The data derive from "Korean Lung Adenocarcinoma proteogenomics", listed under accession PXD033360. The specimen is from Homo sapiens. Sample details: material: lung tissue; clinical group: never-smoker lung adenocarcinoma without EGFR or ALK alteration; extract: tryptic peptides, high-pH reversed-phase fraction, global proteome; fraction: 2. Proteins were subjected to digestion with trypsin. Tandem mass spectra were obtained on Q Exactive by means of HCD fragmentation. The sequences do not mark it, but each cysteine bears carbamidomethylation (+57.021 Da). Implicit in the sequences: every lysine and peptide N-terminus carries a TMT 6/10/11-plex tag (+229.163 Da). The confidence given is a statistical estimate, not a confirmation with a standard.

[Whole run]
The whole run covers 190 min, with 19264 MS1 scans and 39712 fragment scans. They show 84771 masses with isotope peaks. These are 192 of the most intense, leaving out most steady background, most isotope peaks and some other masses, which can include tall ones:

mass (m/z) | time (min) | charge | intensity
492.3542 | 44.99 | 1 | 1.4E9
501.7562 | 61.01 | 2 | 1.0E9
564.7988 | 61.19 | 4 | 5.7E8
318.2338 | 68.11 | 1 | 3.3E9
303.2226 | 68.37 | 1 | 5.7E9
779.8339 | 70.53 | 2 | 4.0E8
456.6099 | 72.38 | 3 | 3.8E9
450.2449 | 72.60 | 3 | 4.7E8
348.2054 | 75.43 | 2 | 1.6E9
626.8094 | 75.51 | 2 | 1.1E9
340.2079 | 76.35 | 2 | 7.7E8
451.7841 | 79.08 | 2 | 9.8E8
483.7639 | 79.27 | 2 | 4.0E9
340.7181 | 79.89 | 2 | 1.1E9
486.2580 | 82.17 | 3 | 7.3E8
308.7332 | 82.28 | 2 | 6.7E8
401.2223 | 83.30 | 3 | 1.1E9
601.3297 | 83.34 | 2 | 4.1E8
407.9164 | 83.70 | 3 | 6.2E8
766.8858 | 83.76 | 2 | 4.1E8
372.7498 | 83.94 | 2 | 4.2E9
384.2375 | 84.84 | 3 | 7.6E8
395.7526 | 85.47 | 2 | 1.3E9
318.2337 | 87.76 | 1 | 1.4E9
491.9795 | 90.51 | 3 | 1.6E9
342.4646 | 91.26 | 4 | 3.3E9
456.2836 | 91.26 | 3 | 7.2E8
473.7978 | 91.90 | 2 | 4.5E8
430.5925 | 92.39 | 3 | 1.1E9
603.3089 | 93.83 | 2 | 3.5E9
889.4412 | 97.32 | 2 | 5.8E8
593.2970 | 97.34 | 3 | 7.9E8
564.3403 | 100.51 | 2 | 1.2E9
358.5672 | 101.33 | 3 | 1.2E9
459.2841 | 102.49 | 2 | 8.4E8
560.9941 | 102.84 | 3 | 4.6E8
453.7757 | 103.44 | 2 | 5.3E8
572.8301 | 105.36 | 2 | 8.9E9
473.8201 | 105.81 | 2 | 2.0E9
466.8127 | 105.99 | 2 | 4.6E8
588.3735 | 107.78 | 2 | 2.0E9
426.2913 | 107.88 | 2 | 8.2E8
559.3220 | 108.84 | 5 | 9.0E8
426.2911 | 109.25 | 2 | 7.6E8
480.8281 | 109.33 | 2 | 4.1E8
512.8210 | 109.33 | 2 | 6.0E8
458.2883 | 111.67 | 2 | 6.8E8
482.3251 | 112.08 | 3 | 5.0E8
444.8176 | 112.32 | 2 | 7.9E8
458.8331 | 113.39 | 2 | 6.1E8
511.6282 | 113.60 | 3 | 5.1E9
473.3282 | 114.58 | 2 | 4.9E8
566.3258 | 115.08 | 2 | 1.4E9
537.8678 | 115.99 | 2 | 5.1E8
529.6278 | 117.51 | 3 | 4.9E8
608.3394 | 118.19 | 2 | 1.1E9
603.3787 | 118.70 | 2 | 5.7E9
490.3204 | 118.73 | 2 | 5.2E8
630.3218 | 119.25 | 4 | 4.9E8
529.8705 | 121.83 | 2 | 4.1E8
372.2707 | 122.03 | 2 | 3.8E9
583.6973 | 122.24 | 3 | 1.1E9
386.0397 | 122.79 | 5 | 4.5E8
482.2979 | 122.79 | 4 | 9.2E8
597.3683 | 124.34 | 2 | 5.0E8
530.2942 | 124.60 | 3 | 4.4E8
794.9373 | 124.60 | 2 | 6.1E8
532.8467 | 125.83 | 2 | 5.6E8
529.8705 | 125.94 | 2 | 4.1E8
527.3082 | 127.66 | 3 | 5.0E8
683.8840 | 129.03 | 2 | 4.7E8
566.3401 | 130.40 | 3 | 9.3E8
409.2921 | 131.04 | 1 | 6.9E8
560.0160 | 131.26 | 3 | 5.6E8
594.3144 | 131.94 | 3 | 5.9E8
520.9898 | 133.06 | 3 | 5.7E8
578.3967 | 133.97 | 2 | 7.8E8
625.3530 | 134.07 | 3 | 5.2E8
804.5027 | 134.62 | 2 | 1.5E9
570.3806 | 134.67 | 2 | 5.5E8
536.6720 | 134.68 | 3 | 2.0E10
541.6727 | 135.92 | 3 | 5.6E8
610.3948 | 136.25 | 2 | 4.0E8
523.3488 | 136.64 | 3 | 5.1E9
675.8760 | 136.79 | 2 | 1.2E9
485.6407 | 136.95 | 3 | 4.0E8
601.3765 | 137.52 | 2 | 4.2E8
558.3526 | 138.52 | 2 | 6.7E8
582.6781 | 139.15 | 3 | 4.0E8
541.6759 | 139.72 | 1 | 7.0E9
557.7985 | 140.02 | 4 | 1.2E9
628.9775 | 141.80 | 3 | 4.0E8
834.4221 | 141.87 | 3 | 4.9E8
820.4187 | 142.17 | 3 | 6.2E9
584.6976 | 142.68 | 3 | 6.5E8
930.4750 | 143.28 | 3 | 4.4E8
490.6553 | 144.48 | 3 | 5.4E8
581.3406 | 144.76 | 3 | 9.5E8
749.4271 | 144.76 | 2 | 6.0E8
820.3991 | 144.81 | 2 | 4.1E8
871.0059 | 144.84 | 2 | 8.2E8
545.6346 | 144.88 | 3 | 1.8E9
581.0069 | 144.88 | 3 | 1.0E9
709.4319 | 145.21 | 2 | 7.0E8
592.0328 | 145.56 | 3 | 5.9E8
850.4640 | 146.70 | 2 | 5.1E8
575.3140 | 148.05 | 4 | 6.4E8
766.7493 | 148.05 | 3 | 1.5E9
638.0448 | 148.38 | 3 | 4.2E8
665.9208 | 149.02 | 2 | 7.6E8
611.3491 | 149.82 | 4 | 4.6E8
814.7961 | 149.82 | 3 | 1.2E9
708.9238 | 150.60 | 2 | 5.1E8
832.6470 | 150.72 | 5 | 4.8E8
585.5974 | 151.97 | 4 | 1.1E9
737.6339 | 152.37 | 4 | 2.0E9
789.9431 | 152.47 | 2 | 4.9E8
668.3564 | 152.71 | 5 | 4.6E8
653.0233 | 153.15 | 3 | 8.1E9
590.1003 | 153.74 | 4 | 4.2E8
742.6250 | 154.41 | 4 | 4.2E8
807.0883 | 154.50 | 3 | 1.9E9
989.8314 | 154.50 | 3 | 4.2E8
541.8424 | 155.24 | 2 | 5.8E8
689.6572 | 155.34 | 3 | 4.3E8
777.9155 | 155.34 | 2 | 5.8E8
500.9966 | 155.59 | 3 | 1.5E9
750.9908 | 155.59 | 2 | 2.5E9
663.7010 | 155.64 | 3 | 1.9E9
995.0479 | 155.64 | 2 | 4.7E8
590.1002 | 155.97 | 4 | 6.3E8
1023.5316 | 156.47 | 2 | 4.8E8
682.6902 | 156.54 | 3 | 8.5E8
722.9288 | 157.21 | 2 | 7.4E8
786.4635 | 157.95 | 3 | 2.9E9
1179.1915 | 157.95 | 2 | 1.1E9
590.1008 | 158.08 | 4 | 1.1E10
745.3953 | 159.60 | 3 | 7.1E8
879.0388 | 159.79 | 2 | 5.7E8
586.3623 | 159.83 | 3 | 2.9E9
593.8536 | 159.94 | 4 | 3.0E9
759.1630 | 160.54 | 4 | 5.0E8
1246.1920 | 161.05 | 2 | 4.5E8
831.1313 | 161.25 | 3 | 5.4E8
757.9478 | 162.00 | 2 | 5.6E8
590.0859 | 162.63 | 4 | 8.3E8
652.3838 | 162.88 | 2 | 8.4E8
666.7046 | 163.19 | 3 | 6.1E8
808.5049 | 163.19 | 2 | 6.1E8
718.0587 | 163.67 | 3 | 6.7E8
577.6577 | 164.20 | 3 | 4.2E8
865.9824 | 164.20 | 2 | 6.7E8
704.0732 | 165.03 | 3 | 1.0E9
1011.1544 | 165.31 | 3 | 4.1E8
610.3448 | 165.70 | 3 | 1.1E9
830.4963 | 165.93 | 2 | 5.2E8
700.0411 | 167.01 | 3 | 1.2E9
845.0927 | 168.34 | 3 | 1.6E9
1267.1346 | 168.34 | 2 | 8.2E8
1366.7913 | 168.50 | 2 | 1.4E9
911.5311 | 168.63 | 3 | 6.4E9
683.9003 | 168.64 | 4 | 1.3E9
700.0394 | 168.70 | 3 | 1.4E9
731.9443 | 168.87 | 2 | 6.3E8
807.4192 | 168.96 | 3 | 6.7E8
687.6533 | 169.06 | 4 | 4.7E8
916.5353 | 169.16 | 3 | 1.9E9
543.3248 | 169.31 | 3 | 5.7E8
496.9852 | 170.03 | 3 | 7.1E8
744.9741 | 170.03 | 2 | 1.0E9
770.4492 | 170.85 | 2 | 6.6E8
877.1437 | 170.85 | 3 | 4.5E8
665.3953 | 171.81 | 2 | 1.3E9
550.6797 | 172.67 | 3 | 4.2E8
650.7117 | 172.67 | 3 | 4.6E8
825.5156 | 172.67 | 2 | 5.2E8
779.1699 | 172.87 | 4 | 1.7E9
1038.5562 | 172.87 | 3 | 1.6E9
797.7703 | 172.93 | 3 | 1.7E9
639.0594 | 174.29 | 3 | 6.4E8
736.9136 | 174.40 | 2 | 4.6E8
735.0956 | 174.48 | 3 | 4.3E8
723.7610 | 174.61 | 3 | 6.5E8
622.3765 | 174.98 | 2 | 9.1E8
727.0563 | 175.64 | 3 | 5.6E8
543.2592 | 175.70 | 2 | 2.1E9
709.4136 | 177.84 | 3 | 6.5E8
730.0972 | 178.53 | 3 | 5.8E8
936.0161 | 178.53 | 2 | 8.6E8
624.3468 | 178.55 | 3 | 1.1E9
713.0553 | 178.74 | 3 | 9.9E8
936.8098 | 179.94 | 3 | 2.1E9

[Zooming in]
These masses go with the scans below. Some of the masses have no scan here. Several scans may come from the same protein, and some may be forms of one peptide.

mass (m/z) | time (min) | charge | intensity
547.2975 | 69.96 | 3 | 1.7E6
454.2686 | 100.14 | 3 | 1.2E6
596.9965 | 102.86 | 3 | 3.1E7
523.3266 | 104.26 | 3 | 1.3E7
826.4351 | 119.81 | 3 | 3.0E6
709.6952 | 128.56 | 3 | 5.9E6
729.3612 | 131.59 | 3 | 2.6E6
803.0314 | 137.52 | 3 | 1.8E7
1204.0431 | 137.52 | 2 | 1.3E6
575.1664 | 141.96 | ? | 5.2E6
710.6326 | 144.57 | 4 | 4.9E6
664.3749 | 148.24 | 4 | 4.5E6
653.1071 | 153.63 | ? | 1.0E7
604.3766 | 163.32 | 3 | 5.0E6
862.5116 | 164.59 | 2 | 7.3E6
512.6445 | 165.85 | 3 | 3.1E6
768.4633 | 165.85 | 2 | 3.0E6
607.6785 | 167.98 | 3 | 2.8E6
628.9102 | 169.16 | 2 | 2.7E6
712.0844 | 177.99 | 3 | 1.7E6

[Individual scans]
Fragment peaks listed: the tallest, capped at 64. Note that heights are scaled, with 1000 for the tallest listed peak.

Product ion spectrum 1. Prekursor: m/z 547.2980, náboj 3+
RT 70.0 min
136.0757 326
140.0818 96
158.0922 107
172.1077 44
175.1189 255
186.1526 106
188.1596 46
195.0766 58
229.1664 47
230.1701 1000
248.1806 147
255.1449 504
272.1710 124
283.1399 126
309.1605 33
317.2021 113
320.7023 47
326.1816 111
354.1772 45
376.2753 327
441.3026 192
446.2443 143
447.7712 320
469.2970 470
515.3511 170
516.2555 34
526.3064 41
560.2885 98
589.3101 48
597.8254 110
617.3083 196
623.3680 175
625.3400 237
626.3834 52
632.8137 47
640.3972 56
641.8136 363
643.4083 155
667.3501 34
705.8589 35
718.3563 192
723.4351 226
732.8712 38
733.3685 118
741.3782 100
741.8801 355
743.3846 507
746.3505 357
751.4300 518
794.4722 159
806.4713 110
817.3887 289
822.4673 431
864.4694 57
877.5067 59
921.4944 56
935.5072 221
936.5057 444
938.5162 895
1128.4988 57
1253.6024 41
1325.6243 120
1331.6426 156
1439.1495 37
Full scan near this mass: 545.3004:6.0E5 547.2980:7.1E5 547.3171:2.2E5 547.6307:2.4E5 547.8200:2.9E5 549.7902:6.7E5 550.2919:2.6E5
Ion assignments: 376.28 [y1 +K]; 447.77 [y5^2]; 597.83 [y8^2 +NGE]; 317.20 [b1 +S]; 446.24 [b2 +E]; 560.29 [b3 +N]; 617.31 [b4 +G]; 746.35 [b5 +E]; 817.39 [b6 +A]; 632.81 [b9^2 +YQR]; 515.35 [y2-17]; 643.41 [y3-17]; 806.47 [y4-17]; 877.51 [y5-17]; 589.31 [y8-17^2]; 718.36 [a5]; 136.08 [imm. Y]; 230.17 [intact tag]
Candidate peptides:
- SENGEAYQRK (prob. 99%)
From: Zinc transporter ZIP11 (SLC39A11, Q8N1S5)

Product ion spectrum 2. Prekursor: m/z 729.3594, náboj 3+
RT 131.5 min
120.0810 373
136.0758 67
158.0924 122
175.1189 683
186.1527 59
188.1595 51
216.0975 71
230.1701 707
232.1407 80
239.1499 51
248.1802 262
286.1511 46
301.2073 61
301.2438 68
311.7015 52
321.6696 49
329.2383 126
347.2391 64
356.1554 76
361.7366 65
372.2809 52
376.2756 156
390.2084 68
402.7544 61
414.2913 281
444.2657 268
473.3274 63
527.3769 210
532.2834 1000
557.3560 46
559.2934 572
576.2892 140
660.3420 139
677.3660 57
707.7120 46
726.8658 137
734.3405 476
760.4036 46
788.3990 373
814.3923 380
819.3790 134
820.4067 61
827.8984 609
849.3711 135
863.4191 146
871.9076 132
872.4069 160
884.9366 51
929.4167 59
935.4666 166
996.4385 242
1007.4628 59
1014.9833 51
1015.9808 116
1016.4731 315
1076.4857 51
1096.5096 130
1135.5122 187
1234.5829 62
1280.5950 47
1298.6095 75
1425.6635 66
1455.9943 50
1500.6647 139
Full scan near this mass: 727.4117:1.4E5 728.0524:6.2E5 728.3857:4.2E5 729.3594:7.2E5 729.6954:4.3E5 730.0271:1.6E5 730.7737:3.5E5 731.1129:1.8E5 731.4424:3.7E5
Ion assignments: 175.12 [y1 +R]; 390.21 [y3 +SQ]; 532.28 [y5 +AA]; 734.34 [y7 +SD]; 849.37 [y8 +D]; 996.44 [y9 +F]; 814.39 [y14^2]; 871.91 [y15^2 +D]; 929.42 [y16^2 +D]; 329.24 [b1 +V]; 444.27 [b2 +D]; 559.29 [b3 +D]; 660.34 [b4 +T]; 788.40 [b5 +Q]; 935.47 [b6 +F]; 726.87 [b10^2]; 827.90 [b12^2 +SD]; 863.42 [b13^2 +A]; 158.09 [y1-17]; 286.15 [y2-17]; 1135.51 [y10-17]; 1234.58 [y11-17]; 819.38 [b12-17^2]; 301.24 [a1]; 760.40 [a5]; 216.10 [internal-SQ]; 120.08 [imm. F]; 230.17 [intact tag]; 872.41 [y15^2 iso1]
Candidate peptides:
- VDDTQFVRFDSDAASQR (prob. 99%)
From: HLA class I histocompatibility antigen, A alpha chain (HLA-A, P04439)

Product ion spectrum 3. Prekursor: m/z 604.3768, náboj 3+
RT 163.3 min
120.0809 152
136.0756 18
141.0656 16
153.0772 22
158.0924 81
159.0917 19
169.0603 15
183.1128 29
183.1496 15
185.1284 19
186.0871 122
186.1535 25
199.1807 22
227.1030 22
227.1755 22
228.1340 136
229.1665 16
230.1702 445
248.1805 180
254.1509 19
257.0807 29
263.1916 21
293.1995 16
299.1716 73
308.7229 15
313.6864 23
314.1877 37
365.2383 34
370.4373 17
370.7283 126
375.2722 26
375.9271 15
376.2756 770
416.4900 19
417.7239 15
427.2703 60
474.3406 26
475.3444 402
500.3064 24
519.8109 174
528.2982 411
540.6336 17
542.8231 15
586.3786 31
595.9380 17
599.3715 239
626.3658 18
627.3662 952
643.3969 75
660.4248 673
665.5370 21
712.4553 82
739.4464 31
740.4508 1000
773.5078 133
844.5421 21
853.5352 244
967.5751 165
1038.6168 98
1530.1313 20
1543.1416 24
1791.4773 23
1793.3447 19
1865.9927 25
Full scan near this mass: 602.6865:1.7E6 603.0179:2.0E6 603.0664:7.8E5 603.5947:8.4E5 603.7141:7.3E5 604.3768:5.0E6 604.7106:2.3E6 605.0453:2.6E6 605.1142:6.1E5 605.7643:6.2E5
Ion assignments: 376.28 [y1 +K]; 475.34 [y2 +V]; 660.42 [y4 +GQ]; 773.51 [y5 +L]; 844.54 [y6 +A]; 528.30 [b3 +PSN]; 627.37 [b4 +V]; 740.45 [b5 +L]; 853.54 [b6 +I]; 967.58 [b7 +N]; 1038.62 [b8 +A]; 586.38 [y3-17]; 643.40 [y4-17]; 500.31 [a3]; 599.37 [a4]; 712.46 [a5]; 158.09 [internal-NA-28]; 185.13 [internal-AL]; 186.09 [internal-NA]; 199.18 [internal-LI-28]; 227.18 [internal-LI]; 228.13 [internal-IN]; 299.17 [internal-INA]; 230.17 [intact tag]
Candidate peptides:
- PSNVLINALGQVK (prob. 99%)
From: Dual specificity mitogen-activated protein kinase kinase 6 (MAP2K6, P52564)

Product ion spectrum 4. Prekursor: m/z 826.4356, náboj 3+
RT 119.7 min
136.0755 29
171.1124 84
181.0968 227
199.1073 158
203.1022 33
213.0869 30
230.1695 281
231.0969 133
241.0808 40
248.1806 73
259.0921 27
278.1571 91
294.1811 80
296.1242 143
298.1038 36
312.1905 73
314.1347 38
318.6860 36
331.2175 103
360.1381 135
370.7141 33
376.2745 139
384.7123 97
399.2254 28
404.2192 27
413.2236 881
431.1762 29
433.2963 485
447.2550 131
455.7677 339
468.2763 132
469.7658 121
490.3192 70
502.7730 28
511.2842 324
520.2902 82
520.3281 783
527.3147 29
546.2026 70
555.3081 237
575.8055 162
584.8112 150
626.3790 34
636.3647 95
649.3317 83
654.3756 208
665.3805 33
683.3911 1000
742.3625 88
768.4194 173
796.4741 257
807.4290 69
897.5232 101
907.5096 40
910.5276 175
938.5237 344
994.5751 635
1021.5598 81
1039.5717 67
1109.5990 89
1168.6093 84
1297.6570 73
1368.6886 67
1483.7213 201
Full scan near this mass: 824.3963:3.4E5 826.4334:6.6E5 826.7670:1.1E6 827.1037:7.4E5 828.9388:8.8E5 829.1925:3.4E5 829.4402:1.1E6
Ion assignments: 376.27 [y1 +K]; 433.30 [y2 +G]; 520.33 [y3 +S]; 683.39 [y4 +Y]; 796.47 [y5 +I]; 897.52 [y6 +T]; 994.58 [y7 +P]; 1109.60 [y8 +D]; 331.22 [b1 +T]; 468.28 [b2 +H]; 555.31 [b3 +S]; 278.16 [b3^2]; 654.38 [b4 +V]; 768.42 [b5 +N]; 384.71 [b5^2]; 413.22 [b6^2 +G]; 938.52 [b7 +I]; 469.77 [b7^2]; 1039.57 [b8 +T]; 520.29 [b8^2]; 1168.61 [b9 +E]; 584.81 [b9^2]; 1297.66 [b10 +E]; 649.33 [b10^2]; 1368.69 [b11 +A]; 1483.72 [b12 +D]; 742.36 [b12^2]; 665.38 [y4-18]; 636.36 [b4-18]; 318.69 [b4-18^2]; 807.43 [b6-18]; 404.22 [b6-18^2]; 1021.56 [b8-18]; 511.28 [b8-18^2]; 575.81 [b9-18^2]; 527.31 [a3]; 626.38 [a4]; 910.53 [a7]; 171.11 [internal-GI]; 181.10 [internal-PT-18]; 199.11 [internal-PT]; 203.10 [internal-TE-28]; 213.09 [internal-DP]; 231.10 [internal-TE]; 241.08 [internal-EE-18]; 259.09 [internal-EE]; 294.18 [internal-PTI-18]; 296.12 [internal-DPT-18]; 312.19 [internal-PTI]; 314.13 [internal-DPT]; 360.14 [internal-TEE]; 431.18 [internal-TEEA]; 136.08 [imm. Y]; 230.17 [intact tag]
Candidate peptides:
- THSVNGITEEADPTIYSGK (prob. 99%)
From: Cold shock domain-containing protein E1 (CSDE1, O75534)

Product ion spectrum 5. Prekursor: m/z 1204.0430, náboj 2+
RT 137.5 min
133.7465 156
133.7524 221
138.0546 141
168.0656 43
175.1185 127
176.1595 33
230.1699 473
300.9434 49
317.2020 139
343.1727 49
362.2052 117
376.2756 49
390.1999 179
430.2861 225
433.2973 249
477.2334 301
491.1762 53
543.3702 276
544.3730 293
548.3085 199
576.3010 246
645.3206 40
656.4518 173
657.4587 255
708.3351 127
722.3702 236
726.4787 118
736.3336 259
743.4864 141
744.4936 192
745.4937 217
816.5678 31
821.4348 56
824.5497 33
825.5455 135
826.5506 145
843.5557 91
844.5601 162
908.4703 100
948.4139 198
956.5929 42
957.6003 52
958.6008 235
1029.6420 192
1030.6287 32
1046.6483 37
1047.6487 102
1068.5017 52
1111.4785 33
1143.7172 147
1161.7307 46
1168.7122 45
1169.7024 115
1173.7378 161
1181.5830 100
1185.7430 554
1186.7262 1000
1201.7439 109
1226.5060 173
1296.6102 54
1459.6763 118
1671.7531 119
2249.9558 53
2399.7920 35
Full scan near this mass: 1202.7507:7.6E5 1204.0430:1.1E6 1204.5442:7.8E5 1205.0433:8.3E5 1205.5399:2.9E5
Ion assignments: 376.28 [y1 +K]; 433.30 [y2 +G]; 722.37 [y4 +CE]; 821.43 [y5 +V]; 908.47 [y6 +S]; 1068.50 [y7 +C]; 1181.58 [y8 +L]; 1296.61 [y9 +D]; 1459.68 [y10 +Y]; 1671.75 [y12 +PD]; 390.20 [b1 +C]; 477.23 [b2 +S]; 576.30 [b3 +V]; 736.33 [b4 +C]; 948.41 [b6 +PD]; 1111.48 [b7 +Y]; 1226.51 [b8 +D]; 362.21 [a1]; 548.31 [a3]; 708.34 [a4]; 491.18 [internal-PDYD]; 230.17 [intact tag]
Candidate peptides:
- CSVCPDYDLCSVCEGK (prob. 99%)
From: Sequestosome-1 (SQSTM1, Q13501)

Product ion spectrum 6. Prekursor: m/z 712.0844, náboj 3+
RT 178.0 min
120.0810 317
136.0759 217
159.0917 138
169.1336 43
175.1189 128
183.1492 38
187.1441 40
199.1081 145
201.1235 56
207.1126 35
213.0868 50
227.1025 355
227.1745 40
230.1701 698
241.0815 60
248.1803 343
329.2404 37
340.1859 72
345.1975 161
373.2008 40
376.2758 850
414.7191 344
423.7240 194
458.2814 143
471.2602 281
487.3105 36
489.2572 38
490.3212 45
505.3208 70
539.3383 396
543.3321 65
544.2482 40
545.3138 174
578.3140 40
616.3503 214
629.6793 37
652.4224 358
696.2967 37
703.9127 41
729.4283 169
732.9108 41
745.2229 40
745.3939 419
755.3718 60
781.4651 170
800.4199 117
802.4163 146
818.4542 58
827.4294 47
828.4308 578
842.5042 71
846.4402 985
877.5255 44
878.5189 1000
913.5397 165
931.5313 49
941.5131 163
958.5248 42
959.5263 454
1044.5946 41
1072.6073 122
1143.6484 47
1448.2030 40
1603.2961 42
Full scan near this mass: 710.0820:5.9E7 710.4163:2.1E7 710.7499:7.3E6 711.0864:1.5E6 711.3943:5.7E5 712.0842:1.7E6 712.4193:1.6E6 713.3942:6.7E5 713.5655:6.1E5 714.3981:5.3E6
Ion assignments: 376.28 [y1 +K]; 539.34 [y2 +Y]; 652.42 [y3 +L]; 781.47 [y4 +E]; 878.52 [y5 +P]; 345.20 [b1 +D]; 458.28 [b2 +I]; 545.31 [b3 +S]; 616.35 [b4 +A]; 745.39 [b5 +E]; 846.44 [b6 +T]; 959.53 [b7 +L]; 1072.61 [b8 +L]; 1143.65 [b9 +A]; 828.43 [b6-18]; 941.51 [b7-18]; 931.53 [a7]; 199.11 [internal-PE-28]; 201.12 [internal-IS]; 227.10 [internal-PE]; 227.17 [internal-LL]; 340.19 [internal-LPE]; 136.08 [imm. Y]; 230.17 [intact tag]
Candidate peptides:
- DISAETLLALPELYK (prob. 99%)
From: Phospholipid-transporting ATPase VB (ATP10B, O94823)

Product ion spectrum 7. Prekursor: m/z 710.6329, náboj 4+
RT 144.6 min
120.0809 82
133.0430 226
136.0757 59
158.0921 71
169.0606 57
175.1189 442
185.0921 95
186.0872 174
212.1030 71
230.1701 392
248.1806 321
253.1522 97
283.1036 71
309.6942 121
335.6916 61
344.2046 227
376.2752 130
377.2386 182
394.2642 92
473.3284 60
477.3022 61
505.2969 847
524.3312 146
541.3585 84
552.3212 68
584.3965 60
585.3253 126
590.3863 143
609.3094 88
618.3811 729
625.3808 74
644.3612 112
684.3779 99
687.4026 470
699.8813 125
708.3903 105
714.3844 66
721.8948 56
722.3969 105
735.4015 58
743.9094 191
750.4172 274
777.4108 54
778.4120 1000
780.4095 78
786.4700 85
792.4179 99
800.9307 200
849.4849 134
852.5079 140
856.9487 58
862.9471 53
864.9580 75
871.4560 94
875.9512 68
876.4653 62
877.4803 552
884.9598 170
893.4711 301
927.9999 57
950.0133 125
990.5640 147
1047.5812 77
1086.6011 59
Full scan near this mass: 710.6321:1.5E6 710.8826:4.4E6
Ion assignments: 175.12 [y1 +R]; 541.36 [y4 +PLR]; 552.32 [y9^2]; 377.24 [b1 +F]; 505.30 [b2 +Q]; 618.38 [b3 +L]; 778.41 [b4 +C]; 877.48 [b5 +V]; 990.56 [b6 +L]; 1047.58 [b7 +G]; 158.09 [y1-17]; 524.33 [y4-17]; 625.38 [y5-17]; 852.51 [y7-17]; 1086.60 [y9-17]; 477.30 [a2]; 590.39 [a3]; 750.42 [a4]; 849.48 [a5]; 186.09 [internal-GQ]; 120.08 [imm. F]; 133.04 [imm. C(cam)]; 136.08 [imm. Y]; 230.17 [intact tag]
Candidate peptides:
- FQLCVLGQNAQTM(+15.99)AYNITPLRR (prob. 90%)
From: Cold shock domain-containing protein E1 (CSDE1, O75534)

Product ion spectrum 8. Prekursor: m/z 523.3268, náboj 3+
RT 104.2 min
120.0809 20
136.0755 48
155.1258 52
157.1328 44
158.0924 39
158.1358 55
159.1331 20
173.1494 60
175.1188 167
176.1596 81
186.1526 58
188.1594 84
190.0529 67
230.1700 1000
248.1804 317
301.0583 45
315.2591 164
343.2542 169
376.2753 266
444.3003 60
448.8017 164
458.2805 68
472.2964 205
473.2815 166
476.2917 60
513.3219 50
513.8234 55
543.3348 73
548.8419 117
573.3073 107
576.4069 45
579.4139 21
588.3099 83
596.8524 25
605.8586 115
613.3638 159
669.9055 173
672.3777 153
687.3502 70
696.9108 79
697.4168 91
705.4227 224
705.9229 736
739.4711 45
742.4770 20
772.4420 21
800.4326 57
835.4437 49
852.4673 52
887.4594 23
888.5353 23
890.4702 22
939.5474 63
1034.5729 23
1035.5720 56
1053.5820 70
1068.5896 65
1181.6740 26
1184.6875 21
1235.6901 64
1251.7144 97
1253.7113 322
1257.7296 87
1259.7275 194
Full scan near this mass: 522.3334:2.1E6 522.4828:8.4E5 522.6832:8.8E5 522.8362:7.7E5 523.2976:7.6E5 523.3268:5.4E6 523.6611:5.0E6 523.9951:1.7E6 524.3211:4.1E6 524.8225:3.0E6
Ion assignments: 376.28 [y1 +K]; 448.80 [y3^2 +YK]; 513.32 [y4^2 +E]; 548.84 [y5^2 +A]; 613.36 [y6^2 +E]; 343.25 [b1 +L]; 472.30 [b2 +E]; 543.33 [b3 +A]; 672.38 [b4 +E]; 835.44 [b5 +Y]; 596.85 [b6^2 +K]; 315.26 [a1]; 444.30 [a2]; 136.08 [imm. Y]; 230.17 [intact tag]; 513.82 [y4^2 iso1]
Candidate peptides:
- LEAEYKK (prob. 99%)
From: SEC23-interacting protein (SEC23IP, Q9Y6Y8)

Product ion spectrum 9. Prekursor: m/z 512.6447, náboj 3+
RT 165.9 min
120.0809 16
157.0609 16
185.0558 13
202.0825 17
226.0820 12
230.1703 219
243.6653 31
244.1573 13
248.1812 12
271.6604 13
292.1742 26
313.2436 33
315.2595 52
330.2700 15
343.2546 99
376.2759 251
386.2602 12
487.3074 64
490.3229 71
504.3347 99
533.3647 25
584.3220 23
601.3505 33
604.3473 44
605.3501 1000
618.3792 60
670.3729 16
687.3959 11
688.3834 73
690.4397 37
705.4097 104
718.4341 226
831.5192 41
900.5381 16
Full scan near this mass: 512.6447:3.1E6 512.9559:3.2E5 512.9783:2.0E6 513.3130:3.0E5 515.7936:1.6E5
Ion assignments: 376.28 [y1 +K]; 504.33 [y2 +Q]; 618.38 [y3 +N]; 705.41 [y4 +S]; 343.25 [b1 +L]; 490.32 [b2 +F]; 605.35 [b3 +D]; 718.43 [b4 +I]; 831.52 [b5 +L]; 487.31 [y2-17]; 244.16 [y2-17^2]; 601.35 [y3-17]; 687.40 [y4-18]; 688.38 [y4-17]; 900.54 [b6-18]; 315.26 [a1]; 690.44 [a4]; 202.08 [internal-SN]; 120.08 [imm. F]; 230.17 [intact tag]
Candidate peptides:
- LFDILSNQK (prob. 99%)
From: SEC23-interacting protein (SEC23IP, Q9Y6Y8)

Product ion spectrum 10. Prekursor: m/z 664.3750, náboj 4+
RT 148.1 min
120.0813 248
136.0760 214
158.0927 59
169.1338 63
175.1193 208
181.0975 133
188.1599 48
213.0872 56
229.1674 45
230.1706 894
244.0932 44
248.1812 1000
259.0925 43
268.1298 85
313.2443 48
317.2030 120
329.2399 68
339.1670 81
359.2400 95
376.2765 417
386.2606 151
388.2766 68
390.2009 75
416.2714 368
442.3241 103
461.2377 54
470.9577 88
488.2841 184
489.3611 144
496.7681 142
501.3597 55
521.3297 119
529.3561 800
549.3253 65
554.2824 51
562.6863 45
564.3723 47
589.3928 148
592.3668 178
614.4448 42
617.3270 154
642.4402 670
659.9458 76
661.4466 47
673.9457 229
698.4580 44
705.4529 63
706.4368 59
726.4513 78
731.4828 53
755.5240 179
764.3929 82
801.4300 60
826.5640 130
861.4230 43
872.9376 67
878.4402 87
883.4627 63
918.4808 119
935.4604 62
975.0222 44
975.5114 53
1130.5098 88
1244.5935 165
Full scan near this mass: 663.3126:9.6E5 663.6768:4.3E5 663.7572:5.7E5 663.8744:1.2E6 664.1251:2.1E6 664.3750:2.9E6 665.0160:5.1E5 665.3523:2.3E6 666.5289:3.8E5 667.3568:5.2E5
Ion assignments: 175.12 [y1 +R]; 359.24 [y3 +IA]; 488.28 [y4 +E]; 617.33 [y5 +E]; 764.39 [y6 +F]; 878.44 [y7 +N]; 935.46 [y8 +G]; 317.20 [b1 +S]; 416.27 [b2 +V]; 529.36 [b3 +L]; 642.44 [b4 +L]; 755.52 [b5 +L]; 826.56 [b6 +A]; 673.95 [b8^2 +YK]; 158.09 [y1-17]; 1244.59 [y11-64]; 388.28 [a2]; 501.36 [a3]; 614.44 [a4]; 259.09 [internal-EE]; 521.33 [internal-YK]; 592.37 [internal-AYK]; 705.45 [internal-LAYK]; 120.08 [imm. F]; 136.08 [imm. Y]; 230.17 [intact tag]
Candidate peptides:
- SVLLLAYKPM(+15.99)EGNFEEIAR (prob. 90%)
From: DNA damage-binding protein 1 (DDB1, Q16531)

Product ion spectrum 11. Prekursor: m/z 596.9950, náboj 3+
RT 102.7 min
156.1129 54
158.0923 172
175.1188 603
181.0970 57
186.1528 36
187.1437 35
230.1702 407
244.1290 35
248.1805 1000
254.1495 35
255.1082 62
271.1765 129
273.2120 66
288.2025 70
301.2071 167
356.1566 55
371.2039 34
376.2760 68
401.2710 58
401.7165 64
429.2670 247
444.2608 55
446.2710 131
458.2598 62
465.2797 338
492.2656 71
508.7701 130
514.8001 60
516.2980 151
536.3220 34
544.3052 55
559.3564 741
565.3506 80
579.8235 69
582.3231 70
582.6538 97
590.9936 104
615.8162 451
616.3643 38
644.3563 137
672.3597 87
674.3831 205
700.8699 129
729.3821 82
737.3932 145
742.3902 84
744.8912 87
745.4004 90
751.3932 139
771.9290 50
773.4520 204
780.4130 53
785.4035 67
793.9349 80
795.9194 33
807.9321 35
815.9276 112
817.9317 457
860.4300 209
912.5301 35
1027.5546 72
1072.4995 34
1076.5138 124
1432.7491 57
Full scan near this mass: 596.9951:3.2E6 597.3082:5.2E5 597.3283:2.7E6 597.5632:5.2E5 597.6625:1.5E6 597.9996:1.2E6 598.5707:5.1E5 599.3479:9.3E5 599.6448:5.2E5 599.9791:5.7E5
Ion assignments: 175.12 [y1 +R]; 288.20 [y2 +L]; 446.27 [y4 +GT]; 559.36 [y5 +L]; 674.38 [y6 +D]; 773.45 [y7 +V]; 465.28 [y8^2 +R]; 744.89 [y13^2]; 301.21 [b1 +A]; 429.27 [b2 +Q]; 516.30 [b3 +S]; 644.36 [b4 +Q]; 745.40 [b5 +T]; 860.43 [b6 +D]; 508.77 [b7^2 +R]; 615.82 [b9^2 +VD]; 672.36 [b10^2 +L]; 700.87 [b11^2 +G]; 751.39 [b12^2 +T]; 807.93 [b13^2 +L]; 158.09 [y1-17]; 271.18 [y2-17]; 912.53 [y8-17]; 1027.55 [y9-17]; 742.39 [b12-18^2]; 273.21 [a1]; 401.27 [a2]; 616.36 [a4]; 590.99 [precursor-18^3]; 371.20 [internal-DRV]; 230.17 [intact tag]
Candidate peptides:
- AQSQTDRVDLGTLR (prob. 99%)
From: HLA class I histocompatibility antigen, A alpha chain (HLA-A, P04439)

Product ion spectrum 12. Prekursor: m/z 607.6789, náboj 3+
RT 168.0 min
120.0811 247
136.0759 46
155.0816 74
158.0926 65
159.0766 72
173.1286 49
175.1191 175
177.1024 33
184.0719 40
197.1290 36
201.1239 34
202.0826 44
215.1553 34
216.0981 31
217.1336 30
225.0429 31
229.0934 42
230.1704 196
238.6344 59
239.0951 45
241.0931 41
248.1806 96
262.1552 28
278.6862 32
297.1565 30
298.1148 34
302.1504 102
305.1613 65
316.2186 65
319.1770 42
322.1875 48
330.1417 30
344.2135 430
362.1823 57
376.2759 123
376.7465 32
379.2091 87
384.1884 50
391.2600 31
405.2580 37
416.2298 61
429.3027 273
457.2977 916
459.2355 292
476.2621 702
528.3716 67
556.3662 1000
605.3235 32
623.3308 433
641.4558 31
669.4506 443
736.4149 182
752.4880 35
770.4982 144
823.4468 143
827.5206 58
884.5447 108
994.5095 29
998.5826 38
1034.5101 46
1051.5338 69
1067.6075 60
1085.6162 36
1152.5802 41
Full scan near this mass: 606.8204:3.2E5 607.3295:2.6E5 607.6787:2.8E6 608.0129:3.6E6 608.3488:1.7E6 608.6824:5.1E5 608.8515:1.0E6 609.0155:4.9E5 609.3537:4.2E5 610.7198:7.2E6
Ion assignments: 175.12 [y1 +R]; 322.19 [y2 +F]; 379.21 [y3 +G]; 476.26 [y4 +P]; 238.63 [y4^2]; 623.33 [y5 +F]; 736.41 [y6 +L]; 823.45 [y7 +S]; 994.51 [y9 +GN]; 1051.53 [y10 +G]; 1152.58 [y11 +T]; 344.21 [b1 +N]; 457.30 [b2 +I]; 556.37 [b3 +V]; 669.45 [b4 +L]; 770.50 [b5 +T]; 827.52 [b6 +G]; 884.54 [b7 +G]; 998.58 [b8 +N]; 1085.62 [b9 +S]; 158.09 [y1-17]; 305.16 [y2-17]; 362.18 [y3-17]; 459.24 [y4-17]; 1034.51 [y10-17]; 752.49 [b5-18]; 1067.61 [b9-18]; 316.22 [a1]; 429.30 [a2]; 528.37 [a3]; 641.46 [a4]; 155.08 [internal-PG]; 159.08 [internal-TG]; 173.13 [internal-SL-28]; 184.07 [internal-NS-18]; 201.12 [internal-SL]; 202.08 [internal-NS]; 216.10 [internal-TGG]; 229.09 [internal-GGN]; 302.15 [internal-FPG]; 330.14 [internal-TGGN]; 120.08 [imm. F]; 230.17 [intact tag]
Candidate peptides:
- NIVLTGGNSLFPGFR (prob. 99%)
From: Actin-related protein 6 (ACTR6, Q9GZN1)

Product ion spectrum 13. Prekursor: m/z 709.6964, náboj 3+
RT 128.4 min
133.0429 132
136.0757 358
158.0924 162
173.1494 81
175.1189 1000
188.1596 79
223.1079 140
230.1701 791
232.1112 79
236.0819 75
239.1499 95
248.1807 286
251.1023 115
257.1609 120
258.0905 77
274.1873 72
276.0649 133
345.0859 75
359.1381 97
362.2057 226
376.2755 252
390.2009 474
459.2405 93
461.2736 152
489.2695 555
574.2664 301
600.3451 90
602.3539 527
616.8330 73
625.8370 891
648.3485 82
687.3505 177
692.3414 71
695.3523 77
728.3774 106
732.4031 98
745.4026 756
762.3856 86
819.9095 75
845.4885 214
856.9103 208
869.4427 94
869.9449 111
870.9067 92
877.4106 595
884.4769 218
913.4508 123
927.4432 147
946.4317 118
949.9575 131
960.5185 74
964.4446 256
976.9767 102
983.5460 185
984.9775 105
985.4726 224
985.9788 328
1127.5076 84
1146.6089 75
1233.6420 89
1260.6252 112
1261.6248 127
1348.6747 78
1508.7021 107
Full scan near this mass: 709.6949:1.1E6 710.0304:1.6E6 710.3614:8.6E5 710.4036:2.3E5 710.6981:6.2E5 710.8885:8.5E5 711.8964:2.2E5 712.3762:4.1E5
Ion assignments: 175.12 [y1 +R]; 274.19 [y2 +V]; 648.35 [y5 +CTL]; 745.40 [y6 +P]; 625.84 [y10^2]; 819.91 [y13^2 +ICD]; 869.44 [y14^2 +V]; 390.20 [b1 +C]; 489.27 [b2 +V]; 602.35 [b3 +I]; 762.39 [b4 +C]; 877.41 [b5 +D]; 964.44 [b6 +S]; 1127.51 [b7 +Y]; 870.91 [b12^2]; 927.44 [b13^2 +L]; 976.98 [b14^2 +V]; 158.09 [y1-17]; 257.16 [y2-17]; 728.38 [y6-17]; 884.48 [y7-17]; 983.55 [y8-17]; 1146.61 [y9-17]; 1233.64 [y10-17]; 616.83 [y10-18^2]; 1348.67 [y11-17]; 1508.70 [y12-17]; 946.43 [b6-18]; 362.21 [a1]; 461.27 [a2]; 223.11 [internal-SY-28]; 251.10 [internal-SY]; 258.09 [internal-PC]; 276.06 [internal-CD]; 359.14 [internal-PCT]; 133.04 [imm. C(cam)]; 136.08 [imm. Y]; 230.17 [intact tag]; 869.94 [y14^2 iso1]
Candidate peptides:
- CVICDSYVRPCTLVR (prob. 99%)
From: PHD finger-like domain-containing protein 5A (PHF5A, Q7RTV0)

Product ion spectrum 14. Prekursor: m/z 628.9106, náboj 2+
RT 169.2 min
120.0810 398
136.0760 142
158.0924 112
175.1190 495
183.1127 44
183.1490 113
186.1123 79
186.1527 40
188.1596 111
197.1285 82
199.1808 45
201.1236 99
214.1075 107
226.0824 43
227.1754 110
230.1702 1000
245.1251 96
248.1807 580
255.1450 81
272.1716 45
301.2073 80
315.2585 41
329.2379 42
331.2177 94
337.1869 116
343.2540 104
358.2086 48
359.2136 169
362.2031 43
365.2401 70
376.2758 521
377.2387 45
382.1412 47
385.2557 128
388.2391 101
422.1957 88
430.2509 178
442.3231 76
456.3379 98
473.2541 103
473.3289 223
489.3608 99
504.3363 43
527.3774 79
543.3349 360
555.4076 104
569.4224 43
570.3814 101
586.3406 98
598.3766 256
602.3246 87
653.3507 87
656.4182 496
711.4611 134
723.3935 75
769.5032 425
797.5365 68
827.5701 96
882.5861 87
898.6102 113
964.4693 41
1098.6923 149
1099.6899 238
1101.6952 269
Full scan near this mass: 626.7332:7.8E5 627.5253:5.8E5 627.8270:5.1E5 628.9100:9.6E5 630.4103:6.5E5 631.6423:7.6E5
Ion assignments: 175.12 [y1 +R]; 301.21 [y5^2]; 827.57 [y7 +LI]; 898.61 [y8 +A]; 359.21 [b1 +E]; 430.25 [b2 +A]; 543.33 [b3 +L]; 656.42 [b4 +I]; 769.50 [b5 +L]; 882.59 [b6 +I]; 158.09 [y1-17]; 245.13 [y2-17]; 358.21 [y3-17]; 331.22 [a1]; 230.17 [intact tag]
Candidate peptides:
- EALILILSR (prob. 99%)
From: Ninein (NIN, Q8N4C6)

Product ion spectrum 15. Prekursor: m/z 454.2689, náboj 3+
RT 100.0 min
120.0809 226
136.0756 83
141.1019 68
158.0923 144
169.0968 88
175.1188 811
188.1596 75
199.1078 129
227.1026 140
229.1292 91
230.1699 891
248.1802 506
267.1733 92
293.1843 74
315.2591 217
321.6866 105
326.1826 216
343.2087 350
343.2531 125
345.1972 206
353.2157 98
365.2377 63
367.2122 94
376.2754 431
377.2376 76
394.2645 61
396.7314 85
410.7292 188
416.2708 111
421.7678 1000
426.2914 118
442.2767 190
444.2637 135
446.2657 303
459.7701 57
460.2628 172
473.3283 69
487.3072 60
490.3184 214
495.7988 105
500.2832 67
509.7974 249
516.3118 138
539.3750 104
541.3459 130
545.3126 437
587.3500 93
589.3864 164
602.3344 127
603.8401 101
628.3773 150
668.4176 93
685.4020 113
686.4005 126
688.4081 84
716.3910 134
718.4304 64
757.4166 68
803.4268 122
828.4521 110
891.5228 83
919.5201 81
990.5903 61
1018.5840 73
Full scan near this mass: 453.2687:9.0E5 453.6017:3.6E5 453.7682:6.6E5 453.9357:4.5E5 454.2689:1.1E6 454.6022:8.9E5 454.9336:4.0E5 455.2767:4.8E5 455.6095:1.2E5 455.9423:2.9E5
Ion assignments: 175.12 [y1 +R]; 343.21 [y3 +PA]; 442.28 [y4 +V]; 541.35 [y5 +V]; 628.38 [y6 +S]; 757.42 [y7 +E]; 828.45 [y8 +A]; 377.24 [b1 +F]; 267.17 [b2^2 +R]; 367.21 [b4^2 +AE]; 410.73 [b5^2 +S]; 919.52 [b6 +V]; 460.26 [b6^2]; 1018.58 [b7 +V]; 509.80 [b7^2]; 158.09 [y1-17]; 229.13 [y2-17]; 326.18 [y3-17]; 516.31 [b2-17]; 587.35 [b3-17]; 716.39 [b4-17]; 803.43 [b5-17]; 891.52 [a6]; 990.59 [a7]; 120.08 [imm. F]; 230.17 [intact tag]
Candidate peptides:
- FRAESVVPAR (prob. 99%)
From: Diphosphomevalonate decarboxylase (MVD, P53602)

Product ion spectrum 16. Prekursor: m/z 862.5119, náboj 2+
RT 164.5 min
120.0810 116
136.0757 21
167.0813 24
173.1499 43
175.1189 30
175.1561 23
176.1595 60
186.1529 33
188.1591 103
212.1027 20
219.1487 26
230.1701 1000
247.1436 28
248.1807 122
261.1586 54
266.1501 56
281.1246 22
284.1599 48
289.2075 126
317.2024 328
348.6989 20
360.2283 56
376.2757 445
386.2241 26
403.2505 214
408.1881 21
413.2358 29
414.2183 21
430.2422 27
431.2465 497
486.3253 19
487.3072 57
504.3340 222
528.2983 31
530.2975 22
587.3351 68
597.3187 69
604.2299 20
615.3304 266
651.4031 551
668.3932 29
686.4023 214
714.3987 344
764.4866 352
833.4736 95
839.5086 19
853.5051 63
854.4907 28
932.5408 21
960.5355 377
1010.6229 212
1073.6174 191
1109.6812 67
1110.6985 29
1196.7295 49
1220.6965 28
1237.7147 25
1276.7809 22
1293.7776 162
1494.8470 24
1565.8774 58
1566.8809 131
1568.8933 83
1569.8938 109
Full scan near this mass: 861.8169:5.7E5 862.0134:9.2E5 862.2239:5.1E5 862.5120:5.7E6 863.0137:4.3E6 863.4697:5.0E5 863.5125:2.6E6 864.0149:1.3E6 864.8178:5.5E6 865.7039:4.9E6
Ion assignments: 376.28 [y1 +K]; 504.33 [y2 +Q]; 651.40 [y3 +F]; 764.49 [y4 +I]; 1010.62 [y6 +FV]; 1196.73 [y8 +SV]; 1293.78 [y9 +P]; 317.20 [b1 +S]; 431.25 [b2 +N]; 528.30 [b3 +P]; 615.33 [b4 +S]; 714.40 [b5 +V]; 960.54 [b7 +FV]; 1073.62 [b8 +I]; 1220.70 [b9 +F]; 486.33 [y2-18]; 487.31 [y2-17]; 413.24 [b2-18]; 414.22 [b2-17]; 597.32 [b4-18]; 289.21 [a1]; 403.25 [a2]; 587.34 [a4]; 686.40 [a5]; 932.54 [a7]; 853.51 [precursor-18^2]; 212.10 [internal-NP]; 219.15 [internal-VF-28]; 247.14 [internal-VF]; 261.16 [internal-IF]; 266.15 [internal-PSV-18]; 284.16 [internal-PSV]; 360.23 [internal-FVI]; 530.30 [internal-PSVFV]; 120.08 [imm. F]; 230.17 [intact tag]
Candidate peptides:
- SNPSVFVIFQK (prob. 99%)
From: Zinc finger CCCH-type antiviral protein 1 (ZC3HAV1, Q7Z2W4)

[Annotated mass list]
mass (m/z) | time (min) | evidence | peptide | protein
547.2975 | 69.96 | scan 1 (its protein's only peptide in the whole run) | SENGEAYQRK | SLC39A11 (rests on one peptide)
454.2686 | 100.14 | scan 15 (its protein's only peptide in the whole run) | FRAESVVPAR | MVD (rests on one peptide)
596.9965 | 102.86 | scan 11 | AQSQTDRVDLGTLR | HLA-A
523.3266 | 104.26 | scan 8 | LEAEYKK | SEC23IP
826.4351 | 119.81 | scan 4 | THSVNGITEEADPTIYSGK | CSDE1
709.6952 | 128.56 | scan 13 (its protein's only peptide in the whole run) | CVICDSYVRPCTLVR | PHF5A (rests on one peptide)
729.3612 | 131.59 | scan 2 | VDDTQFVRFDSDAASQR | HLA-A
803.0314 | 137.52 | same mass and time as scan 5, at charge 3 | CSVCPDYDLCSVCEGK | SQSTM1
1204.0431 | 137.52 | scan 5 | CSVCPDYDLCSVCEGK | SQSTM1
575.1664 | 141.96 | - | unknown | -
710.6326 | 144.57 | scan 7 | FQLCVLGQNAQTM(+15.99)AYNITPLRR | CSDE1
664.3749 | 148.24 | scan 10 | SVLLLAYKPM(+15.99)EGNFEEIAR | DDB1
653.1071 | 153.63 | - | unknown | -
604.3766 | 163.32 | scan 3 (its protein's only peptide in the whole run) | PSNVLINALGQVK | MAP2K6 (rests on one peptide)
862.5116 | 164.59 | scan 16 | SNPSVFVIFQK | ZC3HAV1
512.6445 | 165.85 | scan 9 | LFDILSNQK | SEC23IP
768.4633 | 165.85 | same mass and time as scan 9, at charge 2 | LFDILSNQK | SEC23IP
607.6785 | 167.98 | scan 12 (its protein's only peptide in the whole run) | NIVLTGGNSLFPGFR | ACTR6 (rests on one peptide)
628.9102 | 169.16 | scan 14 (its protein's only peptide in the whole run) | EALILILSR | NIN (rests on one peptide)
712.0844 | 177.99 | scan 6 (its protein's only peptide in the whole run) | DISAETLLALPELYK | ATP10B (rests on one peptide)

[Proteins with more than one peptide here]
- Scans 2 and 11: 2 peptides of HLA class I histocompatibility antigen, A alpha chain (HLA-A, P04439). These scans cover residues 52-68 and 93-106 of its 365 residues.
- Scans 4 and 7: 2 peptides of Cold shock domain-containing protein E1 (CSDE1, O75534). These scans cover residues 582-600 and 654-675 of its 798 residues.
- Scans 8 and 9: 2 peptides of SEC23-interacting protein (SEC23IP, Q9Y6Y8). These scans cover residues 366-372 and 589-597 of its 1000 residues.